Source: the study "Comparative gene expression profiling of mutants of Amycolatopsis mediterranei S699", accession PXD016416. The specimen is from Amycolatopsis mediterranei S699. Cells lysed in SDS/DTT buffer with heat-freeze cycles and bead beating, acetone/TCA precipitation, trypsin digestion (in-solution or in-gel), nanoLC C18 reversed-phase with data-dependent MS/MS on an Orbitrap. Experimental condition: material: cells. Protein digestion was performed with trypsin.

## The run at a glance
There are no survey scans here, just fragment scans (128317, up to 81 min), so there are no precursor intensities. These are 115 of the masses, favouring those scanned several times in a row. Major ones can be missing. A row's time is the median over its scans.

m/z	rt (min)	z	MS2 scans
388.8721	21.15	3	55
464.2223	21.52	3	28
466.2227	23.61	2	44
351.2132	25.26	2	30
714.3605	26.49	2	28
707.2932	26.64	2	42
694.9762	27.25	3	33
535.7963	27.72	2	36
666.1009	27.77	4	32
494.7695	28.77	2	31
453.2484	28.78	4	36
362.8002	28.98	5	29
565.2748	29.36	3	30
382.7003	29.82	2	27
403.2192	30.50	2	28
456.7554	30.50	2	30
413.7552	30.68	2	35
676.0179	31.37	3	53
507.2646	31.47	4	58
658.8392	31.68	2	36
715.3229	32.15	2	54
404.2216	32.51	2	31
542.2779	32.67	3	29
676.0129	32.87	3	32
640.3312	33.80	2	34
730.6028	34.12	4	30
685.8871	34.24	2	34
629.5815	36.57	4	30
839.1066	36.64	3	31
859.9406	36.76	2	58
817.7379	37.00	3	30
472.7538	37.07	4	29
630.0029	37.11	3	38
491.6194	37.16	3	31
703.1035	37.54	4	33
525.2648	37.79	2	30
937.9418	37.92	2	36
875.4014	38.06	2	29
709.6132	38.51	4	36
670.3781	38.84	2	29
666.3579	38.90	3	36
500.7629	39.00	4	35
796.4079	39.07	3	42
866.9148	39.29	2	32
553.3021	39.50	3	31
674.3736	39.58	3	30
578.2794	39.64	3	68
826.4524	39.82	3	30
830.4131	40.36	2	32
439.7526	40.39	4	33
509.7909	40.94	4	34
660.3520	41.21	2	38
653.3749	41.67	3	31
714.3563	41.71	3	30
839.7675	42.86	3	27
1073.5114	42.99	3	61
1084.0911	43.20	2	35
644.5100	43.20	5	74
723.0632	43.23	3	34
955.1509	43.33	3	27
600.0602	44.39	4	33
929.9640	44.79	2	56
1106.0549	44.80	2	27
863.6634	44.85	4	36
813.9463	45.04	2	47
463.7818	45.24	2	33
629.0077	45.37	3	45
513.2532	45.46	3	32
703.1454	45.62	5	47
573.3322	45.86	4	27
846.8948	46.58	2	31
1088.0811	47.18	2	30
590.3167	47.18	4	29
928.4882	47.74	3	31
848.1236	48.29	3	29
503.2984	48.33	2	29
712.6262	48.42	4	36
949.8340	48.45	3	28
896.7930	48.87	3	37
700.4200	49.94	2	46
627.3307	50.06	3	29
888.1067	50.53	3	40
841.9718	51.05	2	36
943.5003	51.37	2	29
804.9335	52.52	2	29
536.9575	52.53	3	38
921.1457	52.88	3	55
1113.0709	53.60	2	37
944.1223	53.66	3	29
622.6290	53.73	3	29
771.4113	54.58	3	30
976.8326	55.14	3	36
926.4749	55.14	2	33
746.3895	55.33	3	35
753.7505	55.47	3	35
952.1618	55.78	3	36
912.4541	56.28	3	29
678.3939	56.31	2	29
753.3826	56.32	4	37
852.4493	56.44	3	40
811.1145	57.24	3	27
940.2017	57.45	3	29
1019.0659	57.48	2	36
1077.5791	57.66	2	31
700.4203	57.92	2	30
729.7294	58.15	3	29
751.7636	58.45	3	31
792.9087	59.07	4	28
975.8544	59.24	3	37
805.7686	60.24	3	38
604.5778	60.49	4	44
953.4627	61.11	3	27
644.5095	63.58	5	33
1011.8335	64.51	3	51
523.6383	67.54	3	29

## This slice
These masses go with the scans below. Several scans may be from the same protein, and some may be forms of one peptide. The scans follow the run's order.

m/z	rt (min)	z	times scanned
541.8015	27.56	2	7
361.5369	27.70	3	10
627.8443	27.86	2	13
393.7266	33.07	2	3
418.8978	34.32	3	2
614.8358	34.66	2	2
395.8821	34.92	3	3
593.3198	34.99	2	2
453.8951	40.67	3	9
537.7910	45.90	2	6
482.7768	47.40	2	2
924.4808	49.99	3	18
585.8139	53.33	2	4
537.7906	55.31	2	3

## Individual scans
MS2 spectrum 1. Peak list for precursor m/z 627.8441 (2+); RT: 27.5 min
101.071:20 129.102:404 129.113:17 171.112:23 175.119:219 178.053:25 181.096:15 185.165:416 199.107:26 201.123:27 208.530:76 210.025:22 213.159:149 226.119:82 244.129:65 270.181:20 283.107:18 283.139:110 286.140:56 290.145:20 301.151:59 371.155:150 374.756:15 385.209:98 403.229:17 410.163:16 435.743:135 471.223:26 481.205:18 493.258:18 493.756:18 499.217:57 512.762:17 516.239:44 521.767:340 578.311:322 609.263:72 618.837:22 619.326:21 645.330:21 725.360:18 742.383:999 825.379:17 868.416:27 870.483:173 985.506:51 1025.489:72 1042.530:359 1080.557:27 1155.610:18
Candidate: VLGDKPNQLDR
Conf.: 99%
Next best: nothing close
Source protein: Malate synthase (RAM_09695, A0A9R0NTN0)
Explained peaks: Imm-Q 101.071, Imm-R 129.113, int(LG) 171.112, y1 175.119, a2 185.165, b2 213.159, int(DK) 244.129, b3 270.181, int(LGD) 286.140, y2 290.145, int(GDK) 301.151, b4 385.209, y3 403.229, y7^2 435.743, int(NQLD) 471.223, y8^2 493.258, y8^2+i 493.756, y9-H2O^2 512.762, y9^2 521.767, y10^2 578.311, prec-H2O^2 618.837, prec-NH3^2 619.326, y5 645.330, y6-NH3 725.360, y6 742.383, y7 870.483, y8 985.506, y9 1042.530, b10 1080.557, y10 1155.610

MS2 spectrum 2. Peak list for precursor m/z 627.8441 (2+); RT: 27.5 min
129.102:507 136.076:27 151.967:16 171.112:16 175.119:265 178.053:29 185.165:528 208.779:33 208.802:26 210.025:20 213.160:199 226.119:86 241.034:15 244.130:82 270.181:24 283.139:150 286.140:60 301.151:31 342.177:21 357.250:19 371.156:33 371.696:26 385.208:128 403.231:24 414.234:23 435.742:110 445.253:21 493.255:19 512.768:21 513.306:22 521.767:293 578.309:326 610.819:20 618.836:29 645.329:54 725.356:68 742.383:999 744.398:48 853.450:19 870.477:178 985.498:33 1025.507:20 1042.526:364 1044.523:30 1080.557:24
Same precursor as scan 1 and at about the same time. Recurring here: that scan's y6, y7, y7^2, y8, y8^2, y9, y9^2 and y10^2.
Candidate: VLGDKPNQLDR
Conf.: 99%
Next best: nothing close
Source protein: Malate synthase (RAM_09695, A0A9R0NTN0)
Explained peaks: int(LG) 171.112, y1 175.119, a2 185.165, b2 213.160, int(DK) 244.130, b3 270.181, int(LGD) 286.140, int(GDK) 301.151, y6^2 371.696, b4 385.208, y3 403.231, int(LGDK) 414.234, y7^2 435.742, y8^2 493.255, b5 513.306, y9^2 521.767, y10^2 578.309, prec-H2O^2 618.836, y5 645.329, y6-NH3 725.356, y6 742.383, y7-NH3 853.450, y7 870.477, y8 985.498, y9-NH3 1025.507, y9 1042.526, b10 1080.557

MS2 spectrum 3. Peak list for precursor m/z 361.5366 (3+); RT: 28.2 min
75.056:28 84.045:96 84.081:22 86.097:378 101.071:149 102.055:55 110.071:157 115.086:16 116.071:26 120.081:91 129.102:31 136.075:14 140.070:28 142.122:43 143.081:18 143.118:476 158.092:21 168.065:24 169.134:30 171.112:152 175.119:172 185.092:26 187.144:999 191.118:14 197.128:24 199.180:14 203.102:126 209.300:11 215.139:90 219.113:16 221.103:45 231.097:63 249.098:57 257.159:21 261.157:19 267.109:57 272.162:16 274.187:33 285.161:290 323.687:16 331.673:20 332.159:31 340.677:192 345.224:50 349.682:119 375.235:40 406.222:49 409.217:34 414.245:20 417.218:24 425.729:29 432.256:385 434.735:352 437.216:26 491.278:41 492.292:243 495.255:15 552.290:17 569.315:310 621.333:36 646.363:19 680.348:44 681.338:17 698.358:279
Candidate: TLGIEHGTVR
Conf.: 99%
Next best: nothing close
Source protein: Malate synthase (RAM_09695, A0A9R0NTN0)
Explained peaks: Imm-E-H2O 84.045, Imm-L/I 86.097, Imm-E 102.055, Imm-H 110.071, int(LG-CO) 143.118, y1-NH3 158.092, int(LG) 171.112, y1 175.119, a2 187.144, b2-H2O 197.128, b2 215.139, int(EH-H2O) 249.098, y2-NH3 257.159, int(EH) 267.109, b3 272.162, y2 274.187, y5^2 285.161, y6-H2O^2 340.677, y6^2 349.682, y3 375.235, y7^2 406.222, y4-H2O 414.245, y8-H2O^2 425.729, y4 432.256, y8^2 434.735, int(GIEH) 437.216, y9^2 491.278, y5-NH3 552.290, y5 569.315, y6-H2O 680.348, y6 698.358

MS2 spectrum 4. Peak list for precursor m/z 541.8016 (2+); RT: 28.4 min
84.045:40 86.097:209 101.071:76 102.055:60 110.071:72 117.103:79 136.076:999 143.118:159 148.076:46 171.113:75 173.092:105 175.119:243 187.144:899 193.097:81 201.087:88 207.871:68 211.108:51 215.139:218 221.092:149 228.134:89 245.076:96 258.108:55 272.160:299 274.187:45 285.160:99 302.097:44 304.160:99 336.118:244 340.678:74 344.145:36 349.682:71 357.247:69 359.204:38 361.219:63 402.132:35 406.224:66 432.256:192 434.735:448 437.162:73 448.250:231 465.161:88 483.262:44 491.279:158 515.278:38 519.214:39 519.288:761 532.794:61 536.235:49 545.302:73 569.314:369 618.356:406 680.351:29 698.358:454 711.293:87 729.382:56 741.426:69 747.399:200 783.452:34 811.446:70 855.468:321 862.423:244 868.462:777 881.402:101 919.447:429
The same neutral mass as scan 3, at another charge and at about the same time. Recurring here: that scan's y4, y5, y5^2, y6, y6^2, y7^2, y8^2 and y9^2.
Candidate: TLGIEHGTVR
Conf.: 99%
Next best: nothing close
Source protein: Malate synthase (RAM_09695, A0A9R0NTN0)
Explained peaks: Imm-E-H2O 84.045, Imm-L/I 86.097, Imm-E 102.055, Imm-H 110.071, int(LG-CO) 143.118, int(LG) 171.113, y1 175.119, a2 187.144, b2 215.139, b3 272.160, y2 274.187, y5^2 285.160, y6-H2O^2 340.678, y6^2 349.682, y7^2 406.224, y4 432.256, y8^2 434.735, y9^2 491.279, prec-H2O^2 532.794, y5 569.314, y6-H2O 680.351, y6 698.358, y7 811.446, y8 868.462
Another precursor seems to contribute: YGDEVASSVR/2 at m/z 541.76, with b2 221.092, b3 336.118, y3 361.219, y4 448.250, b4 465.161, y5 519.288, y6 618.356, y7 747.399, y8 862.423, y9 919.447

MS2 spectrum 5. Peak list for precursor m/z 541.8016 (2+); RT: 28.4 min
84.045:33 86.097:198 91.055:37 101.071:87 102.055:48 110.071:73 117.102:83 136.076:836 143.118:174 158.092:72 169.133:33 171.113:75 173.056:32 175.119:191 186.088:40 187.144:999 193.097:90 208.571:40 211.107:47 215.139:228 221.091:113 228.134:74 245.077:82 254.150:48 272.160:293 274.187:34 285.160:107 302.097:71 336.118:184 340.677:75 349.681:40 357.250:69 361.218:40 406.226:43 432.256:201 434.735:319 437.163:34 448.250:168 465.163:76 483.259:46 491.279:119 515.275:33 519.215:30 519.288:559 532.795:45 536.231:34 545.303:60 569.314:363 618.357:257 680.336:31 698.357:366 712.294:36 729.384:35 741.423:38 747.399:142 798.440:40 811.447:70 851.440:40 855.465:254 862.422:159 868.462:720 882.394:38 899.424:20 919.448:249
The same precursor as scan 4 and at about the same time. Recurring here: that scan's y5^2, y6, y6^2, y7, y7^2, y8, y8^2 and y9^2.
Candidate: TLGIEHGTVR
Conf.: 99%
Next best: nothing close
Source protein: Malate synthase (RAM_09695, A0A9R0NTN0)
Explained peaks: Imm-E-H2O 84.045, Imm-L/I 86.097, Imm-E 102.055, Imm-H 110.071, int(LG-CO) 143.118, y1-NH3 158.092, int(LG) 171.113, y1 175.119, a2 187.144, b2 215.139, b3-H2O 254.150, b3 272.160, y2 274.187, y5^2 285.160, y6-H2O^2 340.677, y6^2 349.681, y7^2 406.226, y4 432.256, y8^2 434.735, y9^2 491.279, prec-H2O^2 532.795, y5 569.314, y6 698.357, y7 811.447, y8-NH3 851.440, y8 868.462
Another precursor seems to contribute: YGDEVASSVR/2 at m/z 541.76, with b2 221.091, b3 336.118, y3 361.218, y4 448.250, b4 465.163, y5 519.288, y6 618.357, y7 747.399, y8 862.422, y9 919.448

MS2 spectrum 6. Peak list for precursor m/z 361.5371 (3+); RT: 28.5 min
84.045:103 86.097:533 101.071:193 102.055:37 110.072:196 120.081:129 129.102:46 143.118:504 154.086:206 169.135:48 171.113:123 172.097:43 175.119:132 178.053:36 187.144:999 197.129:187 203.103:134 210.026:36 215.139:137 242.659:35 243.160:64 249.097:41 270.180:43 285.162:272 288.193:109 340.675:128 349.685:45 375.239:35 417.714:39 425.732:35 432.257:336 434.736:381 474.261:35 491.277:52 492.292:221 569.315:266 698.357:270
Same neutral mass as scan 4, in a different charge state and at about the same time. The peaks in common include scan 4's y1, y4, y5, y5^2, y6, y6^2, y8^2 and y9^2.
Candidate: TLGIEHGTVR
Conf.: 99%
Next best: nothing close
Source protein: Malate synthase (RAM_09695, A0A9R0NTN0)
Explained peaks: Imm-E-H2O 84.045, Imm-L/I 86.097, Imm-E 102.055, Imm-H 110.072, int(LG-CO) 143.118, int(LG) 171.113, y1 175.119, a2 187.144, b2-H2O 197.129, b2 215.139, y5^2 285.162, y6-H2O^2 340.675, y6^2 349.685, y3 375.239, y8-H2O^2 425.732, y4 432.257, y8^2 434.736, y9^2 491.277, y5 569.315, y6 698.357

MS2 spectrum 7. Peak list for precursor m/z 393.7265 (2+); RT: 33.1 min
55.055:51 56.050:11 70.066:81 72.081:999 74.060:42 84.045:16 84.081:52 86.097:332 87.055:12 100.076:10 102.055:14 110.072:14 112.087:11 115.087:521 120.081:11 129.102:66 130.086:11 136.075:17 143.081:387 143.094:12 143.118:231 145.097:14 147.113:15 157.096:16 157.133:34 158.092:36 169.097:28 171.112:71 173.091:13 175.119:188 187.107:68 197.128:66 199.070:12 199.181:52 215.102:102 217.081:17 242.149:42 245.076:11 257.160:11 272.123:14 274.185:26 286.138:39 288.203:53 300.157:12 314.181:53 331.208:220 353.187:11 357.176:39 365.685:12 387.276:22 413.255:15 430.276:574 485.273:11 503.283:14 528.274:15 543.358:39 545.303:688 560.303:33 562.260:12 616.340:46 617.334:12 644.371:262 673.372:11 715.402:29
Candidate: AAVDVGVR
Conf.: 99%
Next best: nothing close
Source protein: Malate synthase (RAM_09695, A0A9R0NTN0)
Explained peaks: Imm-V 72.081, Imm-R-NH3 112.087, a2 115.087, int(VG-CO) 129.102, b2 143.081, int(AV-CO) 143.118, int(VG) 157.096, y1-NH3 158.092, int(AV) 171.112, y1 175.119, int(VD-CO) 187.107, int(VD) 215.102, b3 242.149, y2-NH3 257.160, int(DVG) 272.123, y2 274.185, int(AVD) 286.138, y3-NH3 314.181, y3 331.208, b4 357.176, y4 430.276, y5-NH3 528.274, y5 545.303, y6 644.371, y7 715.402

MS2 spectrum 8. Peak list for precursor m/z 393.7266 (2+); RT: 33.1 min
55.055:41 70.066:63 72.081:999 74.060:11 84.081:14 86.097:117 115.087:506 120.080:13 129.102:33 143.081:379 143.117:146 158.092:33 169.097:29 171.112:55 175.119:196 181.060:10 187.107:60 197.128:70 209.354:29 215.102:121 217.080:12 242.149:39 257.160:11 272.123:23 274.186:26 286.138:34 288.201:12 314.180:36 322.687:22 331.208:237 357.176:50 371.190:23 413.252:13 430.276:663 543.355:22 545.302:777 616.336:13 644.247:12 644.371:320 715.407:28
The same precursor as scan 7 and at about the same time. The peaks in common include scan 7's b4, y1, y2, y3, y4, y5, y6 and y7.
Candidate: AAVDVGVR
Conf.: 99%
Next best: nothing close
Source protein: Malate synthase (RAM_09695, A0A9R0NTN0)
Explained peaks: Imm-V 72.081, a2 115.087, b2 143.081, int(AV-CO) 143.117, y1-NH3 158.092, int(AV) 171.112, y1 175.119, int(VD-CO) 187.107, int(VD) 215.102, b3 242.149, y2-NH3 257.160, int(DVG) 272.123, y2 274.186, int(AVD) 286.138, y3-NH3 314.180, y6^2 322.687, y3 331.208, b4 357.176, int(VDVG) 371.190, y4-NH3 413.252, y4 430.276, y5 545.302, y6 644.371, y7 715.407

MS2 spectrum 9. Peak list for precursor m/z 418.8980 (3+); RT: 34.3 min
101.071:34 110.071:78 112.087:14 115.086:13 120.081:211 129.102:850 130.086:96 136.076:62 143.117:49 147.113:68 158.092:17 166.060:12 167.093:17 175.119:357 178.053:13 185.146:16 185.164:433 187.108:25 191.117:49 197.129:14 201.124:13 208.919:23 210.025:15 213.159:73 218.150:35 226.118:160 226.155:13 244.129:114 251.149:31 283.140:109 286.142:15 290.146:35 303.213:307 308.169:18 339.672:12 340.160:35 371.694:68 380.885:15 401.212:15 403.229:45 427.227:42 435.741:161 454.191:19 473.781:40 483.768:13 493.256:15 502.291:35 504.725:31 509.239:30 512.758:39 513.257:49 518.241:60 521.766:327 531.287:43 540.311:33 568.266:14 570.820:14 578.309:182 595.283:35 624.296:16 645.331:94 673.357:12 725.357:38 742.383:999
Same neutral mass as scan 1, at another charge, but 7 min later. The peaks in common include scan 1's y2, y3, y5, y6, y7^2, y8^2, y9^2 and y10^2.
Candidate: VLGDKPNQLDR
Conf.: 99%
Next best: nothing close
Source protein: Malate synthase (RAM_09695, A0A9R0NTN0)
Explained peaks: Imm-Q 101.071, Imm-R-NH3 112.087, y1-NH3 158.092, y1 175.119, a2 185.164, b2 213.159, int(KP) 226.155, int(DK) 244.129, int(LGD) 286.142, y2 290.146, int(PNQ) 340.160, y6^2 371.694, y3 403.229, y7-NH3^2 427.227, y7^2 435.741, y8^2 493.256, y9-H2O^2 512.758, y9-NH3^2 513.257, y9^2 521.766, y4 531.287, y10^2 578.309, y5 645.331, y6-NH3 725.357, y6 742.383

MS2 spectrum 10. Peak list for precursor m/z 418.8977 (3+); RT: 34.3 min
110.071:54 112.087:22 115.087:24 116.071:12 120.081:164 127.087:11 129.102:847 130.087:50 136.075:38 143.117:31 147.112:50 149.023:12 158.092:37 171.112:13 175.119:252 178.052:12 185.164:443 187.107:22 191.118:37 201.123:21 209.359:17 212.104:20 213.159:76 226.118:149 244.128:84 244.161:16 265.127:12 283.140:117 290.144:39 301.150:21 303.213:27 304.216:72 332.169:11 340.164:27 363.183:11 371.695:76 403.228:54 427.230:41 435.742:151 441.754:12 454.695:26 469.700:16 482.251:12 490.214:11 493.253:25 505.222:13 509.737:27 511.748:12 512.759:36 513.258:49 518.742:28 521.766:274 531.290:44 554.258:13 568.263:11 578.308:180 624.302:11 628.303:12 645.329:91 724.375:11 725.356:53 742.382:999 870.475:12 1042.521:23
Same precursor as scan 9 and at about the same time. The peaks in common include that scan's y4, y5, y6, y6^2, y7^2, y8^2, y9^2 and y10^2.
Candidate: VLGDKPNQLDR
Conf.: 99%
Next best: nothing close
Source protein: Malate synthase (RAM_09695, A0A9R0NTN0)
Explained peaks: Imm-R-NH3 112.087, int(LG-CO) 143.117, y1-NH3 158.092, int(LG) 171.112, y1 175.119, a2 185.164, int(PN) 212.104, b2 213.159, int(DK) 244.128, y2 290.144, int(GDK) 301.150, int(PNQ) 340.164, y6-NH3^2 363.183, y6^2 371.695, y3 403.228, y7-NH3^2 427.230, y7^2 435.742, y8^2 493.253, y9-H2O^2 512.759, y9^2 521.766, y4 531.290, y10^2 578.308, y5-NH3 628.303, y5 645.329, y6-H2O 724.375, y6-NH3 725.356, y6 742.382, y7 870.475, y9 1042.521

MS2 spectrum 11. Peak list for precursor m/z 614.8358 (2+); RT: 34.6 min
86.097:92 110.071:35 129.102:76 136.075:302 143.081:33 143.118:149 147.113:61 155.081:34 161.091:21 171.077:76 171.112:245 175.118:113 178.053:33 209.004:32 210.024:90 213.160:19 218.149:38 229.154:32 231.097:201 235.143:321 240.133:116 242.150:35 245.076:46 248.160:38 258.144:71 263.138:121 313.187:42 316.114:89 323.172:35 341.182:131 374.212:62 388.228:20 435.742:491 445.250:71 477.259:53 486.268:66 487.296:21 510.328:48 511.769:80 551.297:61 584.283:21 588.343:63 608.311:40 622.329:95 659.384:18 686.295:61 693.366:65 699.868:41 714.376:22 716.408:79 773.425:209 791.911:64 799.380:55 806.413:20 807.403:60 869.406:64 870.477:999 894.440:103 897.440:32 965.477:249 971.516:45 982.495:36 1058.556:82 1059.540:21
Candidate: VASTPGGATAAGLR
Conf.: 99%
Next best: nothing close
Source protein: Malate synthase (RAM_09695, A0A9R0NTN0)
Explained peaks: Imm-L/I 86.097, int(AA) 143.081, a2 143.118, int(PG) 155.081, b2 171.112, y1 175.118, b3-H2O 240.133, int(AGL) 242.150, b3 258.144, int(AAGL) 313.187, b4-H2O 341.182, y10^2 435.742, y11-H2O^2 477.259, y11^2 486.268, y5 487.296, y6 588.343, y7 659.384, y8 716.408, y9 773.425, y10 870.477, y11 971.516, y12 1058.556

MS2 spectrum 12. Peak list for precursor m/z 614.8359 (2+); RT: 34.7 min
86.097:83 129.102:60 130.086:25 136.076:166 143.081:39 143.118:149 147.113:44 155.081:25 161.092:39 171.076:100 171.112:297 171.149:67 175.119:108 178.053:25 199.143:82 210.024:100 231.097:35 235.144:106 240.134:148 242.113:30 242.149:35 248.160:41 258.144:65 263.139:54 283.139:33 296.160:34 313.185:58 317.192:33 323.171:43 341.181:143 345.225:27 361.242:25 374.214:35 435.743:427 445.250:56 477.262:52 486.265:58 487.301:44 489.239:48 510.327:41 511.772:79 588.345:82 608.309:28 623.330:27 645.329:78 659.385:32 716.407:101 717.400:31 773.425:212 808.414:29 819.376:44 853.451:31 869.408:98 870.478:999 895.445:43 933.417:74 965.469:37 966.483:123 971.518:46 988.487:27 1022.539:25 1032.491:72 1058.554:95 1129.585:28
The same precursor as scan 11 and at about the same time. Recurring here: scan 11's y7, y8, y9, y10, y10^2, y11, y11^2 and y12.
Candidate: VASTPGGATAAGLR
Conf.: 99%
Next best: nothing close
Source protein: Malate synthase (RAM_09695, A0A9R0NTN0)
Explained peaks: Imm-L/I 86.097, int(AA) 143.081, a2 143.118, int(PG) 155.081, b2 171.112, y1 175.119, b3-H2O 240.134, int(AGL) 242.149, b3 258.144, int(PGGA) 283.139, int(AAGL) 313.185, b4-H2O 341.181, y3 345.225, y10^2 435.743, y11-H2O^2 477.262, y11^2 486.265, y5 487.301, y6 588.345, y7 659.385, y8 716.407, y9 773.425, y10-NH3 853.451, y10 870.478, y11 971.518, y12 1058.554, y13 1129.585

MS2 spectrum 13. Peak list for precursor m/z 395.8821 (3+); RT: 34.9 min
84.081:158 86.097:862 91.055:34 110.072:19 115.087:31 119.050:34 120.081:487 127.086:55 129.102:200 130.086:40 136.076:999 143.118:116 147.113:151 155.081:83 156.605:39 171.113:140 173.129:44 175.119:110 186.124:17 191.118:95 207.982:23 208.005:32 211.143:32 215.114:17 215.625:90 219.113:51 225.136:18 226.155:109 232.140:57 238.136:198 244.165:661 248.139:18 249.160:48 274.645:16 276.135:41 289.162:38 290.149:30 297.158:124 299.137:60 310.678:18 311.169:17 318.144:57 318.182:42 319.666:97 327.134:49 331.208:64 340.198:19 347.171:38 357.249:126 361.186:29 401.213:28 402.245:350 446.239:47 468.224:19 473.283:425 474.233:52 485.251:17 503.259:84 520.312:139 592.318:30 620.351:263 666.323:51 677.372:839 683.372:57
Candidate: GKGPYYYLPK
Conf.: 99%
Next best: nothing close
Source protein: Malate synthase (RAM_09695, A0A9R0NTN0)
Explained peaks: Imm-K-NH3 84.081, Imm-L/I 86.097, y1-H2O 129.102, y1-NH3 130.086, Imm-Y 136.076, y1 147.113, b2 186.124, b3-H2O 225.136, y2-H2O 226.155, y2 244.165, int(GPY) 318.144, b4 340.198, y3 357.249, int(KGPY) 446.239, b5-H2O 485.251, b5 503.259, y4 520.312, b6 666.323, y5 683.372
Another precursor seems to contribute: IGFAAVGR/2 at m/z 395.73, with b2 171.113, y1 175.119, y2 232.140, b3 318.182, y3 331.208, y4 402.245, y5 473.283, y6 620.351, y7 677.372

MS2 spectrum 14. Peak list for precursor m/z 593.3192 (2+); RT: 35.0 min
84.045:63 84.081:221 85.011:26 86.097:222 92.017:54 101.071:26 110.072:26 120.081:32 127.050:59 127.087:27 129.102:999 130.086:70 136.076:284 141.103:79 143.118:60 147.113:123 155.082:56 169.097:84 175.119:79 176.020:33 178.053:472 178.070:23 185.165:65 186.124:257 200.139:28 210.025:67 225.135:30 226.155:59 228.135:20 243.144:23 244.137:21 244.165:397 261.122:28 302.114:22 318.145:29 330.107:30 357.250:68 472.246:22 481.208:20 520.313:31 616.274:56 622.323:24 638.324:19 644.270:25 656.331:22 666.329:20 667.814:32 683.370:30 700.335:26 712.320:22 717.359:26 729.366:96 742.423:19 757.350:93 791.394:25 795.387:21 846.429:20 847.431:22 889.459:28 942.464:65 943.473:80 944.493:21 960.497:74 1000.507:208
Same neutral mass as scan 13, in a different charge state and at about the same time. Recurring here: that scan's b2, b6, y1, y2, y3, y4 and y5.
Candidate: GKGPYYYLPK
Conf.: 99%
Next best: nothing close
Source protein: Malate synthase (RAM_09695, A0A9R0NTN0)
Explained peaks: Imm-K-NH3 84.081, Imm-L/I 86.097, y1-H2O 129.102, y1-NH3 130.086, Imm-Y 136.076, y1 147.113, b2-NH3 169.097, b2 186.124, b3-H2O 225.135, y2-H2O 226.155, b3 243.144, y2 244.165, int(GPY) 318.145, y3 357.250, y7^2 472.246, int(GPYY) 481.208, y4 520.313, a6 638.324, b6 666.329, y5 683.370, int(PYYYL) 700.335, y6 846.429, b8 942.464, y8 1000.507

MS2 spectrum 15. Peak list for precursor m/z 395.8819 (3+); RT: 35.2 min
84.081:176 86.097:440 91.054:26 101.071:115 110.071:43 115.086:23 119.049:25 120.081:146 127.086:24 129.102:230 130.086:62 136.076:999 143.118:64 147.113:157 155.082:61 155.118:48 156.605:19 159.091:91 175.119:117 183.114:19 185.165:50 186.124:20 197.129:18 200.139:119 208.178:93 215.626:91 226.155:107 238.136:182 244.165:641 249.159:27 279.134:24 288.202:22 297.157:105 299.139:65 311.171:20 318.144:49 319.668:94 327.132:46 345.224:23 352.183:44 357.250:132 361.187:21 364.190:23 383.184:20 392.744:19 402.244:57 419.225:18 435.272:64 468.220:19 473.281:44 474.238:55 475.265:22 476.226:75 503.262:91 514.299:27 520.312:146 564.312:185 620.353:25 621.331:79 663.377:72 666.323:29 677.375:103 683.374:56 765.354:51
Same neutral mass as scan 14, in a different charge state and at about the same time. Shared peaks include scan 14's b2, b6, y1, y2, y3, y4 and y5.
Candidate: GKGPYYYLPK
Conf.: 99%
Next best: nothing close
Source protein: Malate synthase (RAM_09695, A0A9R0NTN0)
Explained peaks: Imm-K-NH3 84.081, Imm-L/I 86.097, int(GP-CO) 127.086, y1-H2O 129.102, y1-NH3 130.086, Imm-Y 136.076, y1 147.113, int(GP) 155.082, b2 186.124, y2-H2O 226.155, y2 244.165, int(YY-CO) 299.139, int(GPY) 318.144, int(YY) 327.132, y3 357.250, a5 475.265, b5 503.262, y4 520.312, b6 666.323, y5 683.374
Another precursor seems to contribute: IGFAAVGR/2 at m/z 395.73, with y1 175.119, y4 402.244, y5 473.281, y6 620.353, y7 677.375

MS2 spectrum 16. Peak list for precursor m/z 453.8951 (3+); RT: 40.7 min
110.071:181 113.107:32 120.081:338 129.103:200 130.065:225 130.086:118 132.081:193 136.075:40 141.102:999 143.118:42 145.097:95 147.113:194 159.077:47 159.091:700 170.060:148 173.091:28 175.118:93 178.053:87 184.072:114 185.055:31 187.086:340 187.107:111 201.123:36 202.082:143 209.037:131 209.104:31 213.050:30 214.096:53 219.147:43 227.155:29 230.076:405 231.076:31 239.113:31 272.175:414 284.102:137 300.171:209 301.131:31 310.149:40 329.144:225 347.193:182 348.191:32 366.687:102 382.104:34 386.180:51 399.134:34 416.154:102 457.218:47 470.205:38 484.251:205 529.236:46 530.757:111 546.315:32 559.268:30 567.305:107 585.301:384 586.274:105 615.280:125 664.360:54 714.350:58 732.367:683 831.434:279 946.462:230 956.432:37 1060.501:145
Candidate: LWNDVFTHAEK
Conf.: 99%
Next best: nothing close
Source protein: Malate synthase (RAM_09695, A0A9R0NTN0)
Explained peaks: Imm-H 110.071, Imm-F 120.081, y1-H2O 129.103, y1-NH3 130.086, y1 147.113, Imm-W 159.091, int(ND-CO) 202.082, int(HA) 209.104, int(ND) 230.076, int(TH) 239.113, a2 272.175, b2 300.171, int(WN) 301.131, int(THA) 310.149, int(NDV) 329.144, y3 347.193, int(VFT) 348.191, y6^2 366.687, int(FTH) 386.180, int(WND) 416.154, int(FTHA) 457.218, y4 484.251, b4 529.236, y9^2 530.757, y5 585.301, y10-NH3^2 615.280, y6-H2O 714.350, y6 732.367, y7 831.434, y8 946.462, y9 1060.501

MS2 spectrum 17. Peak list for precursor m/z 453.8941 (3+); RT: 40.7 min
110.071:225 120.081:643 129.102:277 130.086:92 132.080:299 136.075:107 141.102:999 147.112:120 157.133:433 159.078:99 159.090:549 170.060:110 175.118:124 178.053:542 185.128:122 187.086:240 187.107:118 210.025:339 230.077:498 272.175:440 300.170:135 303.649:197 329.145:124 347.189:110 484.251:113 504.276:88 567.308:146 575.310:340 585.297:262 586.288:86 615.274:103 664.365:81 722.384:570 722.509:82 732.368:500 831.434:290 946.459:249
The same precursor as scan 16 and at about the same time. Recurring here: that scan's b2, y1, y3, y4, y5, y6, y7 and y8.
Candidate: LWNDVFTHAEK
Conf.: 99%
Next best: nothing close
Source protein: Malate synthase (RAM_09695, A0A9R0NTN0)
Explained peaks: Imm-H 110.071, Imm-F 120.081, y1-H2O 129.102, y1-NH3 130.086, y1 147.112, Imm-W 159.090, a2 272.175, b2 300.170, int(NDV) 329.145, y3 347.189, y4 484.251, y5 585.297, y6 732.368, y7 831.434, y8 946.459

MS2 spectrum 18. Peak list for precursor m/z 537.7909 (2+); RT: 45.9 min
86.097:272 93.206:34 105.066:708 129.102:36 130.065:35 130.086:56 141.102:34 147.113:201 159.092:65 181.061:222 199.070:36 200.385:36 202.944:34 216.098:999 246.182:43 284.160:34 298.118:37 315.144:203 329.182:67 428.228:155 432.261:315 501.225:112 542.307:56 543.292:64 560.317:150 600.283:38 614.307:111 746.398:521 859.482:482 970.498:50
Candidate: SQIWQWVK
Conf.: 99%
Next best: nothing close
Source protein: Malate synthase (RAM_09695, A0A9R0NTN0)
Explained peaks: Imm-L/I 86.097, y1-H2O 129.102, y1-NH3 130.086, y1 147.113, Imm-W 159.092, b2-NH3 199.070, b2 216.098, y2 246.182, int(WQ) 315.144, b3 329.182, int(QIW) 428.228, y3 432.261, int(WQW) 501.225, y4-H2O 542.307, y4-NH3 543.292, y4 560.317, int(IWQW) 614.307, y5 746.398, y6 859.482

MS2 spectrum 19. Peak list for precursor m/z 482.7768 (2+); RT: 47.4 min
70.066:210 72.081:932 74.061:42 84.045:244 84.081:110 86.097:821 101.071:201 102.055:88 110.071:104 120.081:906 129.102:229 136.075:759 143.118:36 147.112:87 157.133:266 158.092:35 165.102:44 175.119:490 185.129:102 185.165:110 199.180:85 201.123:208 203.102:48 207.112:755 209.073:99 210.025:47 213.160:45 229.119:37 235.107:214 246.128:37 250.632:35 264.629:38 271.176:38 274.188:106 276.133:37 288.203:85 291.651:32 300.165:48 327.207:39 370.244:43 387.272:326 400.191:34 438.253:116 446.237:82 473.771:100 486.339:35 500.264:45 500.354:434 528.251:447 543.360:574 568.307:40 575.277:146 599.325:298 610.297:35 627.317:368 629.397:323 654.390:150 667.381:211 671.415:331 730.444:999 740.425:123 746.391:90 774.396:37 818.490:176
Candidate: AYTELLVR
Conf.: 99%
Next best: nothing close
Source protein: Malate synthase (RAM_09695, A0A9R0NTN0)
Explained peaks: Imm-V 72.081, Imm-T 74.061, Imm-E-H2O 84.045, Imm-L/I 86.097, Imm-E 102.055, Imm-Y 136.075, y1-NH3 158.092, y1 175.119, int(LV-CO) 185.165, a2 207.112, int(LV) 213.160, b2 235.107, y2 274.188, y3-NH3 370.244, y3 387.272, y7-H2O^2 438.253, prec-H2O^2 473.771, y4 500.354, y5 629.397, y6 730.444

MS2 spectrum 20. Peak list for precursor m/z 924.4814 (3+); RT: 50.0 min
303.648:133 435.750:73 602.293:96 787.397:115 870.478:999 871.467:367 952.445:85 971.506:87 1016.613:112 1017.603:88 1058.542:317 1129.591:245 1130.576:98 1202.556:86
Relative to scan 12, the neutral mass is about 1542.77 Da heavier. Shared peaks include that scan's y10, y10^2, y12 and y13.
Candidate: TRDEVSVTADQLLDVASTPGGATAAGLR
Conf.: 60%
Next best: nothing close
Source protein: Malate synthase (RAM_09695, A0A9R0NTN0), if the peptide is right
Explained peaks: y10^2 435.750, b7 787.397, y10 870.478, y12 1058.542, y13 1129.591, b11 1202.556

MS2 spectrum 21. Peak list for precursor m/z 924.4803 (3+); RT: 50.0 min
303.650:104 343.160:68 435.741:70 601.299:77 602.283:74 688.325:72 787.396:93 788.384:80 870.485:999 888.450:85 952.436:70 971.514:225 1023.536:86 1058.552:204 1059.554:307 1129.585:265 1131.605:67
Against scan 12, this peptide measures about 1542.76 Da heavier. Recurring here: that scan's y10, y10^2, y11, y12 and y13.
Candidate: TRDEVSVTADQLLDVASTPGGATAAGLR
Conf.: 90%
Next best: nothing close
Source protein: Malate synthase (RAM_09695, A0A9R0NTN0)
Explained peaks: int(STPG) 343.160, y10^2 435.741, b5 601.299, b6 688.325, b7 787.396, y10 870.485, b8 888.450, y11 971.514, y12 1058.552, y13 1129.585

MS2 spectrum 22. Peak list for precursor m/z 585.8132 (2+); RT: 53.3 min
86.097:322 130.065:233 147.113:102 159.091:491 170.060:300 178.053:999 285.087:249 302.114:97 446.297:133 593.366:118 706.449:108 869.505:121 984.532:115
Candidate: WDYLFSVIK
Conf.: 99%
Next best: nothing close
Source protein: Malate synthase (RAM_09695, A0A9R0NTN0)
Explained peaks: Imm-L/I 86.097, y1 147.113, Imm-W 159.091, b2 302.114, y4 446.297, y5 593.366, y6 706.449, y7 869.505, y8 984.532

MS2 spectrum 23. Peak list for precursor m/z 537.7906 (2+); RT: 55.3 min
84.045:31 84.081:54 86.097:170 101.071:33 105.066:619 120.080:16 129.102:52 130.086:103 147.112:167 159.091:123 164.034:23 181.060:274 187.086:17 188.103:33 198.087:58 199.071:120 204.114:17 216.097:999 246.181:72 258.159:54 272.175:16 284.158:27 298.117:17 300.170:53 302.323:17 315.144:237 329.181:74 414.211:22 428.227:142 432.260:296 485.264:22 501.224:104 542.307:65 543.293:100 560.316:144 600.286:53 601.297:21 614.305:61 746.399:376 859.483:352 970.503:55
Same precursor as scan 18, but 9 min later. Recurring here: that scan's b2, b3, y1, y2, y3, y4, y5 and y6.
Candidate: SQIWQWVK
Conf.: 99%
Next best: nothing close
Source protein: Malate synthase (RAM_09695, A0A9R0NTN0)
Explained peaks: Imm-Q-NH3 84.045, Imm-K-NH3 84.081, Imm-L/I 86.097, Imm-Q 101.071, y1-H2O 129.102, y1-NH3 130.086, y1 147.112, Imm-W 159.091, a2 188.103, b2-H2O 198.087, b2-NH3 199.071, b2 216.097, y2 246.181, int(IW-CO) 272.175, int(IW) 300.170, int(WQ) 315.144, b3 329.181, int(QWV) 414.211, int(QIW) 428.227, y3 432.260, int(WQW) 501.224, y4-H2O 542.307, y4-NH3 543.293, y4 560.316, int(IWQW) 614.305, y5 746.399, y6 859.483, y7-NH3 970.503

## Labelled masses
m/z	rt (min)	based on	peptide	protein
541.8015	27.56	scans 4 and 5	TLGIEHGTVR	Malate synthase (A0A9R0NTN0)
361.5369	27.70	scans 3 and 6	TLGIEHGTVR	Malate synthase (A0A9R0NTN0)
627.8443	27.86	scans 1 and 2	VLGDKPNQLDR	Malate synthase (A0A9R0NTN0)
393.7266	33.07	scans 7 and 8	AAVDVGVR	Malate synthase (A0A9R0NTN0)
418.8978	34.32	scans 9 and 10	VLGDKPNQLDR	Malate synthase (A0A9R0NTN0)
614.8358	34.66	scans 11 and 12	VASTPGGATAAGLR	Malate synthase (A0A9R0NTN0)
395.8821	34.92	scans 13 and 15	GKGPYYYLPK	Malate synthase (A0A9R0NTN0)
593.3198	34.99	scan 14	GKGPYYYLPK	Malate synthase (A0A9R0NTN0)
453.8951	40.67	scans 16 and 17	LWNDVFTHAEK	Malate synthase (A0A9R0NTN0)
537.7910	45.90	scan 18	SQIWQWVK	Malate synthase (A0A9R0NTN0)
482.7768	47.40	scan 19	AYTELLVR	Malate synthase (A0A9R0NTN0)
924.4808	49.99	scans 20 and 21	TRDEVSVTADQLLDVASTPGGATAAGLR	Malate synthase (A0A9R0NTN0)
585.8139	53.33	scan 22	WDYLFSVIK	Malate synthase (A0A9R0NTN0)
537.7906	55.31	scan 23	SQIWQWVK	Malate synthase (A0A9R0NTN0)

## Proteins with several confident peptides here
- Scans 1, 2, 3, 4, 5, 6, 7, 8, 9, 10, 11, 12, 13, 14, 15, 16, 17, 18, 19, 21, 22 and 23: 10 peptides of Malate synthase (RAM_09695, A0A9R0NTN0). These scans cover residues 201-210, 219-239, 272-280, 306-313, 378-424 and 453-460 of its 525 residues. Scan 20 may belong here too.